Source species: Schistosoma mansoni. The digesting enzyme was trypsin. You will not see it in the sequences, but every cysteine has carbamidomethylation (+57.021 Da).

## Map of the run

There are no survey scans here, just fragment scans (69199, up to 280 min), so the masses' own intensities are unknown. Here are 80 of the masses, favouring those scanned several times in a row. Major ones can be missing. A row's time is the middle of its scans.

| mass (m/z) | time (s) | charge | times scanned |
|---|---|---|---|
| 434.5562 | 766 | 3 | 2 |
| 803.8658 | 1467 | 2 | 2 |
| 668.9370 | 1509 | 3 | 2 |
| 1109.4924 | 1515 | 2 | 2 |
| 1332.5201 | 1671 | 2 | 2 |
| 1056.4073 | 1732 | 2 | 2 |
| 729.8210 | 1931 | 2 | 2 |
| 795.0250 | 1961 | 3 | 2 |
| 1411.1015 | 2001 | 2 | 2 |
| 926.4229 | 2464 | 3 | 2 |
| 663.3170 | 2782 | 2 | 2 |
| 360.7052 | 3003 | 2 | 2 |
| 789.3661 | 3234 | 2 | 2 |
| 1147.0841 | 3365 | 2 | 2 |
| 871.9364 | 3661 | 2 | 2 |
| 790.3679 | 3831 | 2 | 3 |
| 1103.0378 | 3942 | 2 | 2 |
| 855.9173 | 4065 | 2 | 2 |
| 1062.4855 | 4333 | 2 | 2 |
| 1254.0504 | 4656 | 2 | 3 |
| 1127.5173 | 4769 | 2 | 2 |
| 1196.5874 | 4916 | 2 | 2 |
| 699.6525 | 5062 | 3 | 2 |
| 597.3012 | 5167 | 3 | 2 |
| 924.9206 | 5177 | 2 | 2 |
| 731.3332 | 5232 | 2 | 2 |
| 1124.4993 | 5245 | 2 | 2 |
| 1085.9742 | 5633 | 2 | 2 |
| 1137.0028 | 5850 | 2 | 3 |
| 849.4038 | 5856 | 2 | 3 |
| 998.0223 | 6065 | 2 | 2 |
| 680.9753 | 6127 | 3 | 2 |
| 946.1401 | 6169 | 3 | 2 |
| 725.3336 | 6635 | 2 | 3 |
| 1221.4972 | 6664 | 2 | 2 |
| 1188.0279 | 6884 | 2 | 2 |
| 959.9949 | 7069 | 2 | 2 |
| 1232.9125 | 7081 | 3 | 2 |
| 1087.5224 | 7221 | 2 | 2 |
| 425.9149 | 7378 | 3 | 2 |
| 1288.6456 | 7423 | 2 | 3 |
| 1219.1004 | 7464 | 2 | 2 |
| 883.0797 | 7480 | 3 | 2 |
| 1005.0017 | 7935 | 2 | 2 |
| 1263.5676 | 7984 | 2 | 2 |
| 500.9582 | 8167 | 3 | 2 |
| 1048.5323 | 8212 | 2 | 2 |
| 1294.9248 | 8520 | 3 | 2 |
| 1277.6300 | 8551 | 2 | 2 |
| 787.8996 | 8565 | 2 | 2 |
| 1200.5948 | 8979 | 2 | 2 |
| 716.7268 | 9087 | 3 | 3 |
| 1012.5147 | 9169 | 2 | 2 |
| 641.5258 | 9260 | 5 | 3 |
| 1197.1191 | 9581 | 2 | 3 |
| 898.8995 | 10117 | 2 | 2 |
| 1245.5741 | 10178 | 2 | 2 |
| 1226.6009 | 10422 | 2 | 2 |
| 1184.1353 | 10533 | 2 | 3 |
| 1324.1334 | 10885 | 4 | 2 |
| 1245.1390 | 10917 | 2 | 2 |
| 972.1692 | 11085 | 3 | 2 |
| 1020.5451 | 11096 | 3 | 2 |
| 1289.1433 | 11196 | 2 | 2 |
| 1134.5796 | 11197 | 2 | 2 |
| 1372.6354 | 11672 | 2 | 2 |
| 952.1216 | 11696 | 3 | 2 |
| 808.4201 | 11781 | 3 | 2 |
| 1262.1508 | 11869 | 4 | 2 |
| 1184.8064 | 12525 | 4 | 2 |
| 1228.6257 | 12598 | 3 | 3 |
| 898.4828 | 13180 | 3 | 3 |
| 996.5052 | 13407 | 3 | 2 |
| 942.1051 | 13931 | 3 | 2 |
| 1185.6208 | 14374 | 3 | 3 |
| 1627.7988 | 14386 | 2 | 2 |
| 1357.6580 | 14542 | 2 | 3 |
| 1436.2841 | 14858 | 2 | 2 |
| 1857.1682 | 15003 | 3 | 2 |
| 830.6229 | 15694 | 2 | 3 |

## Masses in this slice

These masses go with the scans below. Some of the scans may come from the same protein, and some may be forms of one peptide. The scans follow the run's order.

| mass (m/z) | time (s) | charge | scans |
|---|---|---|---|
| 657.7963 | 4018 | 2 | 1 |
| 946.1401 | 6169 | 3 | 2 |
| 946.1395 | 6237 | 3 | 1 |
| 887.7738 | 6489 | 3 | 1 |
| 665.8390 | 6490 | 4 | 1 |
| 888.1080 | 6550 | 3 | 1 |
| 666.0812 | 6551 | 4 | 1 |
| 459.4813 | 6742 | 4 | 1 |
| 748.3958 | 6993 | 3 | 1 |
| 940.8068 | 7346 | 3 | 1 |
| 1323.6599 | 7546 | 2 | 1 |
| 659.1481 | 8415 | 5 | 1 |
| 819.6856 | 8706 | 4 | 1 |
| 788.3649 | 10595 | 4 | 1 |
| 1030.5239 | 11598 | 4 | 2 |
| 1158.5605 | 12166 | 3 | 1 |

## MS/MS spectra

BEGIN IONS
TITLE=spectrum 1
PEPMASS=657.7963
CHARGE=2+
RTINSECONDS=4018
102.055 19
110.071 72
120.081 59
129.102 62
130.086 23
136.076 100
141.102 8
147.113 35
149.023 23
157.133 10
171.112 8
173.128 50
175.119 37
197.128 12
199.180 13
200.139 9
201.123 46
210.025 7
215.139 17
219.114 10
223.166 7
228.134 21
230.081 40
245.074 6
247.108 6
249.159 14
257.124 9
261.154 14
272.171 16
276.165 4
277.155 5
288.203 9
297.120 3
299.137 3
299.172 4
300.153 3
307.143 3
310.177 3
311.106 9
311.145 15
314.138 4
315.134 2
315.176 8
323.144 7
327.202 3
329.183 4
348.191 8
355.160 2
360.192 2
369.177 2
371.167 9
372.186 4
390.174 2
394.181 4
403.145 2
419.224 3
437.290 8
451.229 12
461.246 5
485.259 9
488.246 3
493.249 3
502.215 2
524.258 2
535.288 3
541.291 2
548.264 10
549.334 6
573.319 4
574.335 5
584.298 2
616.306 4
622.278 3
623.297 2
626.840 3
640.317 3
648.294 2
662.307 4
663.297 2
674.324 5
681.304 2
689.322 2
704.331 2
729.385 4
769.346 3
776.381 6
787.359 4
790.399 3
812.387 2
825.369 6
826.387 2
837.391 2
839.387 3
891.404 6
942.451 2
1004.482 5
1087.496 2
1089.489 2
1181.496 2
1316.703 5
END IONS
Peaks accounted for:
ion	m/z
y1 +K	147.113
y2 +N	261.154
y5 +GTE	548.264
y6 +D	663.297
y7 +L	776.381
y8 +D	891.404
y9 +I	1004.482
b2 +YM[+15.9949]	311.106
y1-18	129.102
y1-17	130.086
y3-18	372.186
y6-18(2+)	323.144
b2-64	247.108
b3-64	360.192
int(DGTE)	403.145
E immonium	102.055
Y immonium	136.076
Likeliest peptide: YM[+15.9949]IDLDGTENK (prob. 0.99)
Source protein: Enolase (ENO, Q27877)

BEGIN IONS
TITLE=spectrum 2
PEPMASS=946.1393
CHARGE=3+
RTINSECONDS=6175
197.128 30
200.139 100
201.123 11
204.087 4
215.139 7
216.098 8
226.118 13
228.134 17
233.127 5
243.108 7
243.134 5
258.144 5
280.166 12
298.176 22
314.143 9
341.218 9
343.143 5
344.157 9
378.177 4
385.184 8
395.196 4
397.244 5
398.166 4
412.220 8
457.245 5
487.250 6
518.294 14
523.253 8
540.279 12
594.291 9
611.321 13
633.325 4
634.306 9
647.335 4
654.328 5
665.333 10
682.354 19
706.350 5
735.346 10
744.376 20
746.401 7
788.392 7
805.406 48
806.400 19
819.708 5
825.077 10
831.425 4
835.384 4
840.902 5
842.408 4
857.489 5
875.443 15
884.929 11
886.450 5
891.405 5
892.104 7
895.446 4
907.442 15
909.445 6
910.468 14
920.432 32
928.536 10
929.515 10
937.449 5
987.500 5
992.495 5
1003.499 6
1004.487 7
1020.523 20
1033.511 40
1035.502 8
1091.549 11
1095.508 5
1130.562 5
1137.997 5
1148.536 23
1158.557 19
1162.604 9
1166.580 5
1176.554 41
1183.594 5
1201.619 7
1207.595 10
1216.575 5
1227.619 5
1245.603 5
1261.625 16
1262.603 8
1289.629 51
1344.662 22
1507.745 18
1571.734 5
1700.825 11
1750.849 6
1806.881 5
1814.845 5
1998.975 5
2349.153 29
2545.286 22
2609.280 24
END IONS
Peaks accounted for:
ion	m/z
y4	518.294
y5 +E	647.335
y7 +GT	805.406
y8 +D	920.432
y9 +L	1033.511
y10 +D	1148.536
y11 +I	1261.625
y13 +YM[+15.9949]	1571.734
y15 +DK	1814.845
y17 +AI	1998.975
y18(2+) +A	1035.502
y23	2609.280
b2 +NI	228.134
b14(2+)	788.392
y2-18	258.144
y12-64	1344.662
y15-64	1750.849
y21-64	2349.153
y23-64	2545.286
a2	200.139
int(PVT-18)	280.166
int(PVT)	298.176
int(NQA)	314.143
int(TNQ)	344.157
int(NQAA)	385.184
int(PVTN)	412.220
int(PVTNQ)	540.279
Likeliest peptide: NIPVTNQAAIDKYM[+15.9949]IDLDGTENKEK (prob. 0.99)
Source protein: Enolase (ENO, Q27877)

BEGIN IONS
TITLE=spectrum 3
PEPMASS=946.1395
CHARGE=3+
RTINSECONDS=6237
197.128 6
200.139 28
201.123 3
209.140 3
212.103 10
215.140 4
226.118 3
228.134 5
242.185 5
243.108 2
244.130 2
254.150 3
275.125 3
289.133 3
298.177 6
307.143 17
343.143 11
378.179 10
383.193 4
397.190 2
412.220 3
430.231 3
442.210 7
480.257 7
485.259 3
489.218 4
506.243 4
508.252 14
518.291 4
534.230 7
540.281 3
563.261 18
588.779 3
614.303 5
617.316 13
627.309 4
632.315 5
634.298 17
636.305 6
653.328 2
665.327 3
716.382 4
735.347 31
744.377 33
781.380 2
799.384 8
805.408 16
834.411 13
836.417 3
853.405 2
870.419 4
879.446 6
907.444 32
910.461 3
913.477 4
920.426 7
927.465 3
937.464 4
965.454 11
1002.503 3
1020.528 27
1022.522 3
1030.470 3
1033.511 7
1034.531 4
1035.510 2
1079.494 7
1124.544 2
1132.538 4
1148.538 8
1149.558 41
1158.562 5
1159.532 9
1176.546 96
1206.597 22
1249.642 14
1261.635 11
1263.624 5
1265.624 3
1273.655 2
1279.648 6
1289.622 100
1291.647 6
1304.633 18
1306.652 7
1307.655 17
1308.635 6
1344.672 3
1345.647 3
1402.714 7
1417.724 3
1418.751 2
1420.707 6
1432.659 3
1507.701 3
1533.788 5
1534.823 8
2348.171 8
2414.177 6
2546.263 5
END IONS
The same precursor as scan 2. Shared peaks include scan 2's b2, y4, y7, y8, y9, y10 and y18(2+).
Peaks accounted for:
ion	m/z
y4	518.291
y7 +GTE	805.408
y8 +D	920.426
y9 +L	1033.511
y10 +D	1148.538
y18(2+)	1035.510
b2 +NI	228.134
b24(2+)	1345.647
y9-18(2+)	508.252
b15-17(2+)	836.417
a2	200.139
Likeliest peptide: NIPVTNQAAIDKYM[+15.9949]IDLDGTENKEK (prob. 0.90)
Source protein: Enolase (ENO, Q27877)

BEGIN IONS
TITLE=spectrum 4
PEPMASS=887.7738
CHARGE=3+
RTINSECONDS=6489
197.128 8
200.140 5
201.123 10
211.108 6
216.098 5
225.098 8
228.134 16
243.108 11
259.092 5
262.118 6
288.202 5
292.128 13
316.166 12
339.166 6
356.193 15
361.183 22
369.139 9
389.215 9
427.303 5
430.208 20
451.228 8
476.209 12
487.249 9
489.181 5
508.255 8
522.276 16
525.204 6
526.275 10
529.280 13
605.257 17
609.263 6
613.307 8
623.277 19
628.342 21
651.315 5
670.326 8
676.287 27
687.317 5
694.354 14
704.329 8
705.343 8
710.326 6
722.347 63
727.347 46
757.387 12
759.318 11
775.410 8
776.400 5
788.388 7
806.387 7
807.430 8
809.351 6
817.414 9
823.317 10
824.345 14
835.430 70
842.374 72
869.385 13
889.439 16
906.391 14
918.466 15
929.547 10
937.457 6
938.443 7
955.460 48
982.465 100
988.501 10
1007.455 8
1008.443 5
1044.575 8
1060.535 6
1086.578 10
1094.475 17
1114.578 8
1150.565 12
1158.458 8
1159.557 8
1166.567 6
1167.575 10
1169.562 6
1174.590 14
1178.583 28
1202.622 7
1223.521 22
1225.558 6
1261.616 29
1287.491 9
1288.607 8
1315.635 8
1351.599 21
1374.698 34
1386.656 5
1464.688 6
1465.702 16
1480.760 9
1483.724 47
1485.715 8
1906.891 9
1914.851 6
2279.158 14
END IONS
Peaks accounted for:
ion	m/z
y4	389.215
y5 +H	526.275
y6 +S	613.307
y7 +G	670.326
y8 +G	727.347
y9 +N[+0.9840]	842.374
y10 +I	955.460
y13 +FNV	1315.635
y15 +PA	1483.724
b5	508.255
b6 +D	623.277
b7 +V	722.347
b8 +I	835.430
b9 +M[+15.9949]	982.465
b11 +PV	1178.583
y8-17	710.326
y10-18	937.457
y10-17	938.443
y12-18	1150.565
y15-18	1465.702
b7-18	704.329
b8-18	817.414
b9-64	918.466
a7	694.354
a8	807.430
int(PV)	197.128
int(SH)	225.098
int(AGN)	243.108
int(FN)	262.118
int(PAF)	316.166
int(PAFN)	430.208
int(PAFNV)	529.280
Likeliest peptide: LAGHEDVIM[+15.9949]PVPAFNVIN[+0.9840]GGSHAGNK (prob. 0.99)
Source protein: Enolase (ENO, Q27877)

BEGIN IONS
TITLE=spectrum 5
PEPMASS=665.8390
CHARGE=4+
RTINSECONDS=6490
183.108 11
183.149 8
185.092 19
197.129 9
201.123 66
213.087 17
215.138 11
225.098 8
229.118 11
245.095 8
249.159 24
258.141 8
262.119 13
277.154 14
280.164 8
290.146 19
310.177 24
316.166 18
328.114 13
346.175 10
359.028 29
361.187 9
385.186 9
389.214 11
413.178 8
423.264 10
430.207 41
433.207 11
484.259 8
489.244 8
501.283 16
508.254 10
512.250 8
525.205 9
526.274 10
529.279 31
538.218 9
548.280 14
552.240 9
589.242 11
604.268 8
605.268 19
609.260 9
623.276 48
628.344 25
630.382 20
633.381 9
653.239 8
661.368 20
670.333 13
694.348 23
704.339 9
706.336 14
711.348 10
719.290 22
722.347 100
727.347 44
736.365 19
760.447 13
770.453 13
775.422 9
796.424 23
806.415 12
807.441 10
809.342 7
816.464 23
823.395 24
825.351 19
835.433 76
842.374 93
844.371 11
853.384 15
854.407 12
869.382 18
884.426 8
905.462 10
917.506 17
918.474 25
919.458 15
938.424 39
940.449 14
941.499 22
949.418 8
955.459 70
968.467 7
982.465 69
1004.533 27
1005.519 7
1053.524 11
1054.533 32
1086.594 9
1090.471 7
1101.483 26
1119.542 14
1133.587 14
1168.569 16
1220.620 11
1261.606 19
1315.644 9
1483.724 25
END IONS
Against scan 4, this peptide measures about 0.97 Da lighter. The peaks in common include that scan's b6, b7, b8, b9, y4, y5, y7 and y8.
Peaks accounted for:
ion	m/z
y4	389.214
y5 +H	526.274
y7 +GS	670.333
y8 +G	727.347
b5	508.254
b6 +D	623.276
b7 +V	722.347
b8 +I	835.433
b9 +M[+15.9949]	982.465
b6-18	605.268
b7-18	704.339
b9-64	918.474
a7	694.348
a8	807.441
int(PAF)	316.166
int(FNV)	361.187
int(PAFN)	430.207
int(PAFNV)	529.279
Likeliest peptide: LAGHEDVIM[+15.9949]PVPAFNVINGGSHAGNK (prob. 0.90)
Source protein: Enolase (ENO, Q27877)

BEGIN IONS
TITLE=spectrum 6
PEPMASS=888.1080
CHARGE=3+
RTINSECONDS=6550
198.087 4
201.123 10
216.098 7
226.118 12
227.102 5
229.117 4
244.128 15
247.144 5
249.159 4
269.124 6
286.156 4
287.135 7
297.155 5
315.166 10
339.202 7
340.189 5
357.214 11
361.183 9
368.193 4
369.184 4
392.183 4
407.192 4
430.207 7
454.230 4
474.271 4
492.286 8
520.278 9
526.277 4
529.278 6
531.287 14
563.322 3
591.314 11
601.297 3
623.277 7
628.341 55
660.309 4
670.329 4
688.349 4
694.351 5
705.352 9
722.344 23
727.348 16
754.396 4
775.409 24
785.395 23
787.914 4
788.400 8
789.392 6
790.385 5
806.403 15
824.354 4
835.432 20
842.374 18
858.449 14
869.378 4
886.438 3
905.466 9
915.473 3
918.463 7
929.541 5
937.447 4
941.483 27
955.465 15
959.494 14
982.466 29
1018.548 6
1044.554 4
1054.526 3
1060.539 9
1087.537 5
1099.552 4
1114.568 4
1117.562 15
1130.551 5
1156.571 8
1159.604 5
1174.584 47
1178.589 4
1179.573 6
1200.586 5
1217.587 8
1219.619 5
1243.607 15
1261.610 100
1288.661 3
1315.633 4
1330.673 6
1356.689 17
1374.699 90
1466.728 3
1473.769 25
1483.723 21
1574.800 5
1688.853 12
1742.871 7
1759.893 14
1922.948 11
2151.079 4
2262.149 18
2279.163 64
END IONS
Peaks accounted for:
ion	m/z
y5	526.277
y7 +GS	670.329
y8 +G	727.348
y9 +N[+0.9840]	842.374
y10 +I	955.465
y11 +V	1054.526
y13 +FN	1315.633
y15 +PA	1483.723
b6	623.277
b7 +V	722.344
b8 +I	835.432
b9 +M[+15.9949]	982.466
b11 +PV	1178.589
y2-17	244.128
y9-18	824.354
y10-18	937.447
y19-17	1922.948
b9-64	918.463
b16-18	1688.853
a7	694.351
Likeliest peptide: LAGHEDVIM[+15.9949]PVPAFNVIN[+0.9840]GGSHAGNK isolated at M+1 (prob. 0.90)
Source protein: Enolase (ENO, Q27877)

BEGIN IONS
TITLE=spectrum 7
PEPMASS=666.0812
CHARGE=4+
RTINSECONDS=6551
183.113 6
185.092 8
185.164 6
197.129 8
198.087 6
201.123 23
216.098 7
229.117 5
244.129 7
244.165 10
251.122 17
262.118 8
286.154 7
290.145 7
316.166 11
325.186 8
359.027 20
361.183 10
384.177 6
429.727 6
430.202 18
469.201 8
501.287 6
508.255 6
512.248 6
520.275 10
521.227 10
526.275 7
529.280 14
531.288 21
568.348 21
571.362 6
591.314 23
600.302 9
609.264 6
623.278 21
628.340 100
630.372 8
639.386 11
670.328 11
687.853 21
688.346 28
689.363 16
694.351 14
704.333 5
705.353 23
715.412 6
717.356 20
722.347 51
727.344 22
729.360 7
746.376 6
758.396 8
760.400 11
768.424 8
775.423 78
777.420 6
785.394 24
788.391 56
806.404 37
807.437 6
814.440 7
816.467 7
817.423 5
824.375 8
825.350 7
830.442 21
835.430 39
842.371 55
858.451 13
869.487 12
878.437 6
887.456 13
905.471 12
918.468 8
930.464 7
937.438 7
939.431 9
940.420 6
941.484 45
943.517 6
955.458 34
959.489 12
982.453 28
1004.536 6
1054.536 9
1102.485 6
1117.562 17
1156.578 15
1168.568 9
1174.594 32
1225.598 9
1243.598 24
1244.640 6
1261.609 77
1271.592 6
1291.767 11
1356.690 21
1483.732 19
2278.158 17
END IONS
The same neutral mass as scan 4, in a different charge state. Recurring here: that scan's b8, b9, y5, y7, y8, y9, y10 and y15.
Peaks accounted for:
ion	m/z
y5	526.275
y7 +GS	670.328
y8 +G	727.344
y9 +N[+0.9840]	842.371
y10 +I	955.458
y11 +V	1054.536
y12 +N	1168.568
y15 +PAF	1483.732
b5	508.255
b6 +D	623.278
b7 +V	722.347
b8 +I	835.430
b9 +M[+15.9949]	982.453
y2-17	244.129
y9-18	824.375
y9-17	825.350
y10-18	937.438
b7-18	704.333
b8-18	817.423
b9-64	918.468
b18-17(2+)	959.489
a7	694.351
a8	807.437
int(PAF)	316.166
int(PAFNV)	529.280
Likeliest peptide: LAGHEDVIM[+15.9949]PVPAFNVIN[+0.9840]GGSHAGNK (prob. 0.95)
Source protein: Enolase (ENO, Q27877)

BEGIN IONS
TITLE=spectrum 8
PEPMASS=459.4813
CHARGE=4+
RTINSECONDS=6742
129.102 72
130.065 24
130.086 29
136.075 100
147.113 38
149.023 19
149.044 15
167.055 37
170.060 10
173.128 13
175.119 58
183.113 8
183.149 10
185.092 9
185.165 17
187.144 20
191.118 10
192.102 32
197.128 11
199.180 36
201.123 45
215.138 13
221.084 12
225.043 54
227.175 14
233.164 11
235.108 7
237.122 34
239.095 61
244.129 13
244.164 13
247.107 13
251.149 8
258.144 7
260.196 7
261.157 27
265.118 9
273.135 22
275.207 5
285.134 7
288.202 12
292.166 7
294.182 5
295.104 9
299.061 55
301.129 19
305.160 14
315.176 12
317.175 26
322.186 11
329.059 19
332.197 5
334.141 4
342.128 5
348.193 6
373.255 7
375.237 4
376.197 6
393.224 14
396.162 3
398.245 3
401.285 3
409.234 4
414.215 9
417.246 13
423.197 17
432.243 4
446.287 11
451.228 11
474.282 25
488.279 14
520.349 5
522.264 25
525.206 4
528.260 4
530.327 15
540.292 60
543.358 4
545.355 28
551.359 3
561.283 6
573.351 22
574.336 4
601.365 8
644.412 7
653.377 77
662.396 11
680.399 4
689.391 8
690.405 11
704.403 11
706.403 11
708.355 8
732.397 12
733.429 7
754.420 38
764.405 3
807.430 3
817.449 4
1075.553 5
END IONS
Peaks accounted for: no assignments
Likeliest peptide: unknown

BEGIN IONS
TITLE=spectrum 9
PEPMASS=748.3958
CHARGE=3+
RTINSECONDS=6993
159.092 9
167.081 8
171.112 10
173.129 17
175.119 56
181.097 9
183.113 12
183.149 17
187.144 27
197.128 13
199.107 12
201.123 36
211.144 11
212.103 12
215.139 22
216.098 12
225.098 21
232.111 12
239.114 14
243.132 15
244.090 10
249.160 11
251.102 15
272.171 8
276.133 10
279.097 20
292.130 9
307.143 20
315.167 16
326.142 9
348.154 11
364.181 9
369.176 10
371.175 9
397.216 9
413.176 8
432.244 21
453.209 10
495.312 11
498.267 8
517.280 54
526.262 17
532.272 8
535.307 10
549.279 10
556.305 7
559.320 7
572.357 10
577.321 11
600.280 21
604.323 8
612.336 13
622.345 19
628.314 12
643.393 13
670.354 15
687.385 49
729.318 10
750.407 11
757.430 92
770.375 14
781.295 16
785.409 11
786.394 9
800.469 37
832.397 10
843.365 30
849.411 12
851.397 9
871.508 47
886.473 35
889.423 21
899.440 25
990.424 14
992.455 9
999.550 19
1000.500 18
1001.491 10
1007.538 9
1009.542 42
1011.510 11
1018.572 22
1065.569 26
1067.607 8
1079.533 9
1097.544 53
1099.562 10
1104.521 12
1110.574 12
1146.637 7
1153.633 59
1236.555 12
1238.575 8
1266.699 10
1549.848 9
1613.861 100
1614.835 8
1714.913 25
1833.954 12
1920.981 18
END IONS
Peaks accounted for:
ion	m/z
y5	535.307
y6 +S	622.345
y7 +Y	785.409
y8 +N	899.440
y9 +T	1000.500
y10 +P	1097.544
y10(2+)	549.279
b5	559.320
b6 +Q	687.385
b7 +I	800.469
b8 +A	871.508
b9 +F	1018.572
b10 +Q	1146.637
y6-18	604.323
y10-18	1079.533
y14-17(2+)	770.375
b6-17	670.354
Likeliest peptide: KGPIYQIAFQPTNYSSSITK (prob. 0.99)
Source protein: Eukaryotic translation initiation factor 2A (A0A5K4EYW3)

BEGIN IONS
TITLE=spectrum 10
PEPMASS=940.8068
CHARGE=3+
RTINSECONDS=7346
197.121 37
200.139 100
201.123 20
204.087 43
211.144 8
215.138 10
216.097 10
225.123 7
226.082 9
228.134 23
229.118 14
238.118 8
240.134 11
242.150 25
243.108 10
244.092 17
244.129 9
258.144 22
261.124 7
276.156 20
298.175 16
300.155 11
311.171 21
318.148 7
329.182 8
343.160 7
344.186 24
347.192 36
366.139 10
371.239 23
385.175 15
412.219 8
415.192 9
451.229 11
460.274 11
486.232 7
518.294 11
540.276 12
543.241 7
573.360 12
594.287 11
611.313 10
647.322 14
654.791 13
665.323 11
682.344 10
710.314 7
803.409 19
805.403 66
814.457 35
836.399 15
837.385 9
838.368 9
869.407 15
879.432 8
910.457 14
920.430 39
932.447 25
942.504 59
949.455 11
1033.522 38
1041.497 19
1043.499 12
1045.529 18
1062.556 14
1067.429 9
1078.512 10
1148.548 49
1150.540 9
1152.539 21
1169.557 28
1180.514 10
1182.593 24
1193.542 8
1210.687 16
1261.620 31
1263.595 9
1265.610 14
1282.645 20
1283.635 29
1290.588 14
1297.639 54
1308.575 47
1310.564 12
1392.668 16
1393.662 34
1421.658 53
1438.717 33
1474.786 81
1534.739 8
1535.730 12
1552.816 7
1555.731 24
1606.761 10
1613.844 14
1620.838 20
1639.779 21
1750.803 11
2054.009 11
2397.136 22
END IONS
Relative to scan 2, this peptide measures about 16.00 Da lighter. Recurring here: scan 2's b2, y4, y7, y8, y9, y10 and y11. Shifted by that mass: scan 2's y13 to 1555.731.
Peaks accounted for:
ion	m/z
y2 +EK	276.156
y4 +NK	518.294
y7 +GTE	805.403
y8 +D	920.430
y9 +L	1033.522
y10 +D	1148.548
y11 +I	1261.620
y12 +M	1392.668
y13 +Y	1555.731
y18	2054.009
y21 +TNQ	2397.136
b2 +NI	228.134
y2-18	258.144
a2	200.139
int(PVT)	298.175
int(AID)	300.155
int(PVTN)	412.219
int(TNQA)	415.192
int(PVTNQ)	540.276
int(PVTNQA)	611.313
Likeliest peptide: NIPVTNQAAIDKYMIDLDGTENKEK (prob. 0.99)
Source protein: Enolase (ENO, Q27877)

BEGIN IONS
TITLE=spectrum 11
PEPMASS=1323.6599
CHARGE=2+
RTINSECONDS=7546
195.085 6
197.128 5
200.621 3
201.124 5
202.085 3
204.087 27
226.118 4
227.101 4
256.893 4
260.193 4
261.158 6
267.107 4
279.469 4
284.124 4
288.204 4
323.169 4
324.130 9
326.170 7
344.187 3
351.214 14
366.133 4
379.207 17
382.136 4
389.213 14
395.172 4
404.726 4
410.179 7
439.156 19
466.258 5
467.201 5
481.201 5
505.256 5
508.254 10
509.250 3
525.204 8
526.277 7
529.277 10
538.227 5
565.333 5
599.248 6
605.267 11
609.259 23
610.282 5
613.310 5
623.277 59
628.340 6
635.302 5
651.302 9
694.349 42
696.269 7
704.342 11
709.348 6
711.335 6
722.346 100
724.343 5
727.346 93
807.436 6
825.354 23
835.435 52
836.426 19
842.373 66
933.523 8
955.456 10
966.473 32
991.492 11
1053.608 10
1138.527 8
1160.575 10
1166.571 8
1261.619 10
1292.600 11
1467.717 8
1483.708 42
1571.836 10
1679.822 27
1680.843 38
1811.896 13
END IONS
Peaks accounted for:
ion	m/z
y2 +NK	261.158
y4 +AG	389.213
y5 +H	526.277
y6 +S	613.310
y8 +GG	727.346
y9 +N[+0.9840]	842.373
y10 +I	955.456
y15	1483.708
y17 +PV	1679.822
b4	379.207
b5 +E	508.254
b6 +D	623.277
b7 +V	722.346
b8 +I	835.435
b9 +M	966.473
y5-17	509.250
y8-18	709.348
y9-17	825.354
b6-18	605.267
b7-18	704.342
a4	351.214
a7	694.349
a8	807.436
int(GH)	195.085
int(PV)	197.128
int(HE)	267.107
int(GHE)	324.130
int(HED)	382.136
int(GHED)	439.156
int(HEDV)	481.201
int(PAFNV)	529.277
Likeliest peptide: LAGHEDVIMPVPAFNVIN[+0.9840]GGSHAGNK isolated at M+1 (prob. 0.90)
Source protein: Enolase (ENO, Q27877)

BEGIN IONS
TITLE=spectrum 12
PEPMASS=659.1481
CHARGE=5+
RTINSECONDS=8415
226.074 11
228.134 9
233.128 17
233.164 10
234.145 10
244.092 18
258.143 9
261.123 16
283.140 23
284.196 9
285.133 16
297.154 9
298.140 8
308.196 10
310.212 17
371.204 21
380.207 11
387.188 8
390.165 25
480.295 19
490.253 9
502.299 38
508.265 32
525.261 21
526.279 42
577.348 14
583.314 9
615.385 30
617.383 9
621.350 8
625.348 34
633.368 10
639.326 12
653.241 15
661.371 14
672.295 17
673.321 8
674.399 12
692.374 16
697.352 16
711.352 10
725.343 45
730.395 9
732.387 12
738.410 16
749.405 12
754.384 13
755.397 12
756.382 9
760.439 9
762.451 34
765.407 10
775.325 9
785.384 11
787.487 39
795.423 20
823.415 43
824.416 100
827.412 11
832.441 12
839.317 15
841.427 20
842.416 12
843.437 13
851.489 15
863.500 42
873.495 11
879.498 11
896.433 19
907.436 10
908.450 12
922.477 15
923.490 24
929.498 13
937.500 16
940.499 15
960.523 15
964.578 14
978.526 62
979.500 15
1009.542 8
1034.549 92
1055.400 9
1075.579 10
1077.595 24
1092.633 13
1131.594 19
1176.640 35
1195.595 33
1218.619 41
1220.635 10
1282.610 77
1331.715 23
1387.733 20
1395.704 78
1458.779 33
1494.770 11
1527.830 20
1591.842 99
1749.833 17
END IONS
Peaks accounted for:
ion	m/z
y2 +SK	234.145
y3 +H	371.204
y4 +H	508.265
y5 +L	621.350
y6 +Q	749.405
y7 +M[+15.9949]	896.433
y8 +I	1009.542
y10 +GE	1195.595
y11 +S	1282.610
y12 +I	1395.704
y13 +V	1494.770
y14 +P	1591.842
b4	480.295
b5 +P	577.348
b6 +P	674.399
b7 +L	787.487
b10 +PYE	1176.640
b12 +PN	1387.733
b13 +A	1458.779
b20(2+)	1077.595
y4-18	490.253
y6-17	732.387
y7-64	832.441
y10-64	1131.594
y11-64	1218.619
y12-64	1331.715
y14-64	1527.830
b17-17(2+)	940.499
int(PNA)	283.140
int(LPP)	308.196
int(PVI)	310.212
int(ISGE)	387.188
int(PYE)	390.165
int(PVISGE)	583.314
Likeliest peptide: KHTLPPLPYEPNALEPVISGEIM[+15.9949]QLHHSK (prob. 0.99)
Source protein: Superoxide dismutase (G4VSQ5)

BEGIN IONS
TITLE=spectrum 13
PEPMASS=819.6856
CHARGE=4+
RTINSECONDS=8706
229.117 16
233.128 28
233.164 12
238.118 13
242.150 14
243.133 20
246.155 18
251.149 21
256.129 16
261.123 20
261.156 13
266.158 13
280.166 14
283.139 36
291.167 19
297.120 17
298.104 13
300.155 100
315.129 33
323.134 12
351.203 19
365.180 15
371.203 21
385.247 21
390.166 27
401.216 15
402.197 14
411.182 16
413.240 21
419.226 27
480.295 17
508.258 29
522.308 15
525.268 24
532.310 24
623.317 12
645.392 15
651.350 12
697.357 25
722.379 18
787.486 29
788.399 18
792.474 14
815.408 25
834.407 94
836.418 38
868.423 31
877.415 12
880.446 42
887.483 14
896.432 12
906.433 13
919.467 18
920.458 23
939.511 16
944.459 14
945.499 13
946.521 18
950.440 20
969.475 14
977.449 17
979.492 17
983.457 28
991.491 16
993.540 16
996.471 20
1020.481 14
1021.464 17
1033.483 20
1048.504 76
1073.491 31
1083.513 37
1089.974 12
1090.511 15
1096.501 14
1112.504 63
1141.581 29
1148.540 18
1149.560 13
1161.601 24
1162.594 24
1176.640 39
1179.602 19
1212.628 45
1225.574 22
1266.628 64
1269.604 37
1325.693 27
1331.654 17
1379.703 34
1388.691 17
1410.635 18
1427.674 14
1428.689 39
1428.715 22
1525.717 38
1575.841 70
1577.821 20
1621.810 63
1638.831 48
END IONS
Compared with scan 12, this peptide measures about 15.99 Da lighter. Shared peaks include that scan's b4, b7, b10, y3 and y4. Shifted by that mass: that scan's y7 to 880.446, y8 to 993.540, y10 to 1179.602, y11 to 1266.628, y12 to 1379.703.
Peaks accounted for:
ion	m/z
y3 +HSK	371.203
y4 +H	508.258
y7 +MQL	880.446
y8 +I	993.540
y10 +GE	1179.602
y11 +S	1266.628
y12 +I	1379.703
y14 +PV	1575.841
b2 +KH	266.158
b4 +TL	480.295
b7 +PPL	787.486
b10 +PYE	1176.640
y10-18	1161.601
b5-18(2+)	280.166
b7-18(2+)	385.247
y10-18+i	1162.594
Likeliest peptide: KHTLPPLPYEPNALEPVISGEIMQLHHSK (prob. 0.90)
Source protein: Superoxide dismutase (G4VSQ5)

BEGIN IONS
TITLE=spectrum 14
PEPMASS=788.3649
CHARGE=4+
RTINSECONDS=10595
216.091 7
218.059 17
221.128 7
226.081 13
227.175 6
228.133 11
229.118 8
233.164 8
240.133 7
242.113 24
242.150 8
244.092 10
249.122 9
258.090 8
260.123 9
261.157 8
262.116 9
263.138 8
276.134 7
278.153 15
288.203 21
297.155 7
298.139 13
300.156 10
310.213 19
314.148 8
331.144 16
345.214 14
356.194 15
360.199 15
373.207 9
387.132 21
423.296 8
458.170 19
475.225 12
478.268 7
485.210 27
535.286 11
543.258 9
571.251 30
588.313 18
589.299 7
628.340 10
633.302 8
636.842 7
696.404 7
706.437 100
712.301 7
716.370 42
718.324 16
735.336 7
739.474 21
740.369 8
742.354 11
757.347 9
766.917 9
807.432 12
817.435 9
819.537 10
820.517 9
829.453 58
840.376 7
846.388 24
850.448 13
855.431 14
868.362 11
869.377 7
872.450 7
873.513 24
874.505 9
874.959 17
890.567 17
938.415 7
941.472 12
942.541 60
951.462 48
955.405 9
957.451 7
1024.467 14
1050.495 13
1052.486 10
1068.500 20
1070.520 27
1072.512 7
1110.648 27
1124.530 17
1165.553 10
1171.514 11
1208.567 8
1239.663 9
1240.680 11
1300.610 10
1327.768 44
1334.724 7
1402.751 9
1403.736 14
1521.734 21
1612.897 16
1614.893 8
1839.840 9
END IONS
Peaks accounted for: no assignments
Likeliest peptide: none found
Some peaks fit a peptide that may have been co-isolated: TTGIVLDSGDGVSHTVPIYEGYALPHAILR (4+, m/z 788.67): b3 260.123, y2 288.203, b4 373.207, y6 706.437, y10 1110.648, y12 1402.751

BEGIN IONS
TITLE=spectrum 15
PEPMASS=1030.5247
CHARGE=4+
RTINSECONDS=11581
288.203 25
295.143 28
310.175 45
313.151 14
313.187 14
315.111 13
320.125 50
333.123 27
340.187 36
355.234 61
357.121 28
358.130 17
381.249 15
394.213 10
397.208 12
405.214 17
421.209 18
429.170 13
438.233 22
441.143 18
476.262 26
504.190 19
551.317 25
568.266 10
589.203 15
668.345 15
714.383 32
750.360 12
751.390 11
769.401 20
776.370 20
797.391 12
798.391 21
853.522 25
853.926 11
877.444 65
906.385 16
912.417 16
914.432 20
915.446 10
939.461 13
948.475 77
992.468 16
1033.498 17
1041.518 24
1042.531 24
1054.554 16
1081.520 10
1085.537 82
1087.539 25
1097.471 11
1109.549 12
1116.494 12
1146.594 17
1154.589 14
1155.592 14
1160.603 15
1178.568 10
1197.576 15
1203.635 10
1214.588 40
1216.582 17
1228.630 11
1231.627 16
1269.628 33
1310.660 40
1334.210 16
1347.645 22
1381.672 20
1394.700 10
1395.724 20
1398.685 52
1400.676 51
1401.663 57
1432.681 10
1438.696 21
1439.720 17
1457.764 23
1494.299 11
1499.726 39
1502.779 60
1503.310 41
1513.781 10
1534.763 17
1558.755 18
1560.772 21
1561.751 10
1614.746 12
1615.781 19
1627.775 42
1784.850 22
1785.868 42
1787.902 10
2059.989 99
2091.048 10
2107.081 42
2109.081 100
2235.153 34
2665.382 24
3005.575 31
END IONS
Peaks accounted for:
ion	m/z
y2 +YK	310.175
y3 +Q	438.233
y4 +L	551.317
y5 +Y	714.383
y6 +Y	877.444
y7 +A	948.475
y8 +H	1085.537
y9 +E	1214.588
y10 +W	1400.676
y11 +V	1499.726
y11(2+)	750.360
y12 +D	1614.746
y14 +GI	1784.850
y17(2+) +PLL	1054.554
y20(2+) +GLK	1203.635
y23 +GTT	2665.382
y26(2+) +PLE	1502.779
b3 +LQI	355.234
b20	2109.081
y3-17	421.209
y9-17	1197.576
y26-17(2+)	1494.299
y31-18(2+)	1787.902
b20-18	2091.048
int(QIA)	313.187
int(ATC-18)	315.111
int(ATC)	333.123
int(PLE)	340.187
int(PLLG)	381.249
int(PLEG)	397.208
int(YLQ)	405.214
int(ANQD)	429.170
y14+i	1785.868
Likeliest peptide: LQIATCANQDPLEGTTGLKPLLGIDVWEHAYYLQYK (prob. 0.99)
Source protein: Superoxide dismutase (G4VSQ5)

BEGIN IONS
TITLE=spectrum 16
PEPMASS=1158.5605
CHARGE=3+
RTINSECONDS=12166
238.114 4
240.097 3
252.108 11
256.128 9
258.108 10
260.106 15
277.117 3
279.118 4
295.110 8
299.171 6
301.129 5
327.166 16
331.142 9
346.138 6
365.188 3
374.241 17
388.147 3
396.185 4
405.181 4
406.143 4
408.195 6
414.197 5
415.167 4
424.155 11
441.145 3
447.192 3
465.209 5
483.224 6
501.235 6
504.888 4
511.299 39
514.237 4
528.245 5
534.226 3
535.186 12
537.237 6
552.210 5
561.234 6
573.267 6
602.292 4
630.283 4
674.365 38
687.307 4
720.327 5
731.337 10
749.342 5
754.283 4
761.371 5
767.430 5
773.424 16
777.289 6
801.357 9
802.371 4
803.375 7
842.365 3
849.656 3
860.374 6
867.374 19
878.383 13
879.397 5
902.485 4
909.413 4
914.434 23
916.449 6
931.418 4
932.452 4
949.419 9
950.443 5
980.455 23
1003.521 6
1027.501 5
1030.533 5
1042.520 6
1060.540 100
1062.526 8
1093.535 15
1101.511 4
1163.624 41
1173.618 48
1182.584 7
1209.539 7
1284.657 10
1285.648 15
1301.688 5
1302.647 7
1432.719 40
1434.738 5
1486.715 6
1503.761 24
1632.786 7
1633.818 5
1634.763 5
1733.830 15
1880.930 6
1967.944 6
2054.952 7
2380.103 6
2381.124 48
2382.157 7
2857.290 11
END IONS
Peaks accounted for:
ion	m/z
y3 +NLK	374.241
y4 +H	511.299
y5 +Y	674.365
y6 +V	773.424
y7 +E	902.485
y8 +T	1003.521
y9 +G	1060.540
y10 +I	1173.618
y11 +Q	1301.688
y12 +M	1432.719
y13 +A	1503.761
y14 +E	1632.786
y15 +T	1733.830
y16 +F	1880.930
y17 +S	1967.944
y18 +S	2054.952
y22	2381.124
b5	573.267
b6 +F	720.327
b7 +M[+15.9949]	867.374
b8 +I	980.455
b9 +L	1093.535
y9-18	1042.520
y11-17	1284.657
y13-17	1486.715
y16-17(2+)	932.452
y22-17(2+)	1182.584
b7-64	803.375
int(QE-18)	240.097
int(HN)	252.108
int(PTG)	256.128
int(QE)	258.108
int(MQ)	260.106
int(EF)	277.117
int(FM[+15.9949])	295.110
int(QIG)	299.171
int(YH)	301.129
int(PTGA)	327.166
int(AMQ)	331.142
int(EFM[+15.9949]-18)	406.143
int(FM[+15.9949]I)	408.195
int(PTGAS)	414.197
int(YHN)	415.167
int(EFM[+15.9949])	424.155
int(VYHN)	514.237
int(EFM[+15.9949]I)	537.237
int(QEFM[+15.9949])	552.210
Likeliest peptide: LAMQEFM[+15.9949]ILPTGASSFTEAMQIGTEVYHNLK (prob. 0.99)
Source protein: Enolase (ENO, Q27877)

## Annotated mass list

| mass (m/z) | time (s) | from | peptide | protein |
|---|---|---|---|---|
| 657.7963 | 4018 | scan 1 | YM[+15.9949]IDLDGTENK | ENO |
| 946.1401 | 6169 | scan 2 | NIPVTNQAAIDKYM[+15.9949]IDLDGTENKEK | ENO |
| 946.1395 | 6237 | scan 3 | NIPVTNQAAIDKYM[+15.9949]IDLDGTENKEK | ENO |
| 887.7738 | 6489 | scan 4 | LAGHEDVIM[+15.9949]PVPAFNVIN[+0.9840]GGSHAGNK | ENO |
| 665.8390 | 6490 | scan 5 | LAGHEDVIM[+15.9949]PVPAFNVINGGSHAGNK | ENO |
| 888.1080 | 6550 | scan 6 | LAGHEDVIM[+15.9949]PVPAFNVIN[+0.9840]GGSHAGNK isolated at M+1 | ENO |
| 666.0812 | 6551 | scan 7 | LAGHEDVIM[+15.9949]PVPAFNVIN[+0.9840]GGSHAGNK | ENO |
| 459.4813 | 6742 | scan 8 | unassigned | - |
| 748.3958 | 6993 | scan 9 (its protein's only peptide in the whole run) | KGPIYQIAFQPTNYSSSITK | Eukaryotic translation initiation factor 2A (A0A5K4EYW3) (rests on one peptide) |
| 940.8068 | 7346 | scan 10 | NIPVTNQAAIDKYMIDLDGTENKEK | ENO |
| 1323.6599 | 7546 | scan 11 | LAGHEDVIMPVPAFNVIN[+0.9840]GGSHAGNK isolated at M+1 | ENO |
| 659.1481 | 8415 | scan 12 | KHTLPPLPYEPNALEPVISGEIM[+15.9949]QLHHSK | Superoxide dismutase (G4VSQ5) |
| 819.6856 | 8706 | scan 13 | KHTLPPLPYEPNALEPVISGEIMQLHHSK | Superoxide dismutase (G4VSQ5) |
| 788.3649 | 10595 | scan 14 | unassigned | - |
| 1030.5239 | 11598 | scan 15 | LQIATCANQDPLEGTTGLKPLLGIDVWEHAYYLQYK | Superoxide dismutase (G4VSQ5) |
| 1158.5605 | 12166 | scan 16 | LAMQEFM[+15.9949]ILPTGASSFTEAMQIGTEVYHNLK | ENO |

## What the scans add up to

- Scans 1, 2, 3, 4, 5, 6, 7, 10, 11 and 16: 4 peptides of Enolase (ENO, Q27877). These scans cover residues 81-105 and 137-193 of its 434 residues.
- Scans 12, 13 and 15: 2 peptides of Superoxide dismutase (G4VSQ5). These scans cover residues 20-48 and 154-189 of its 217 residues.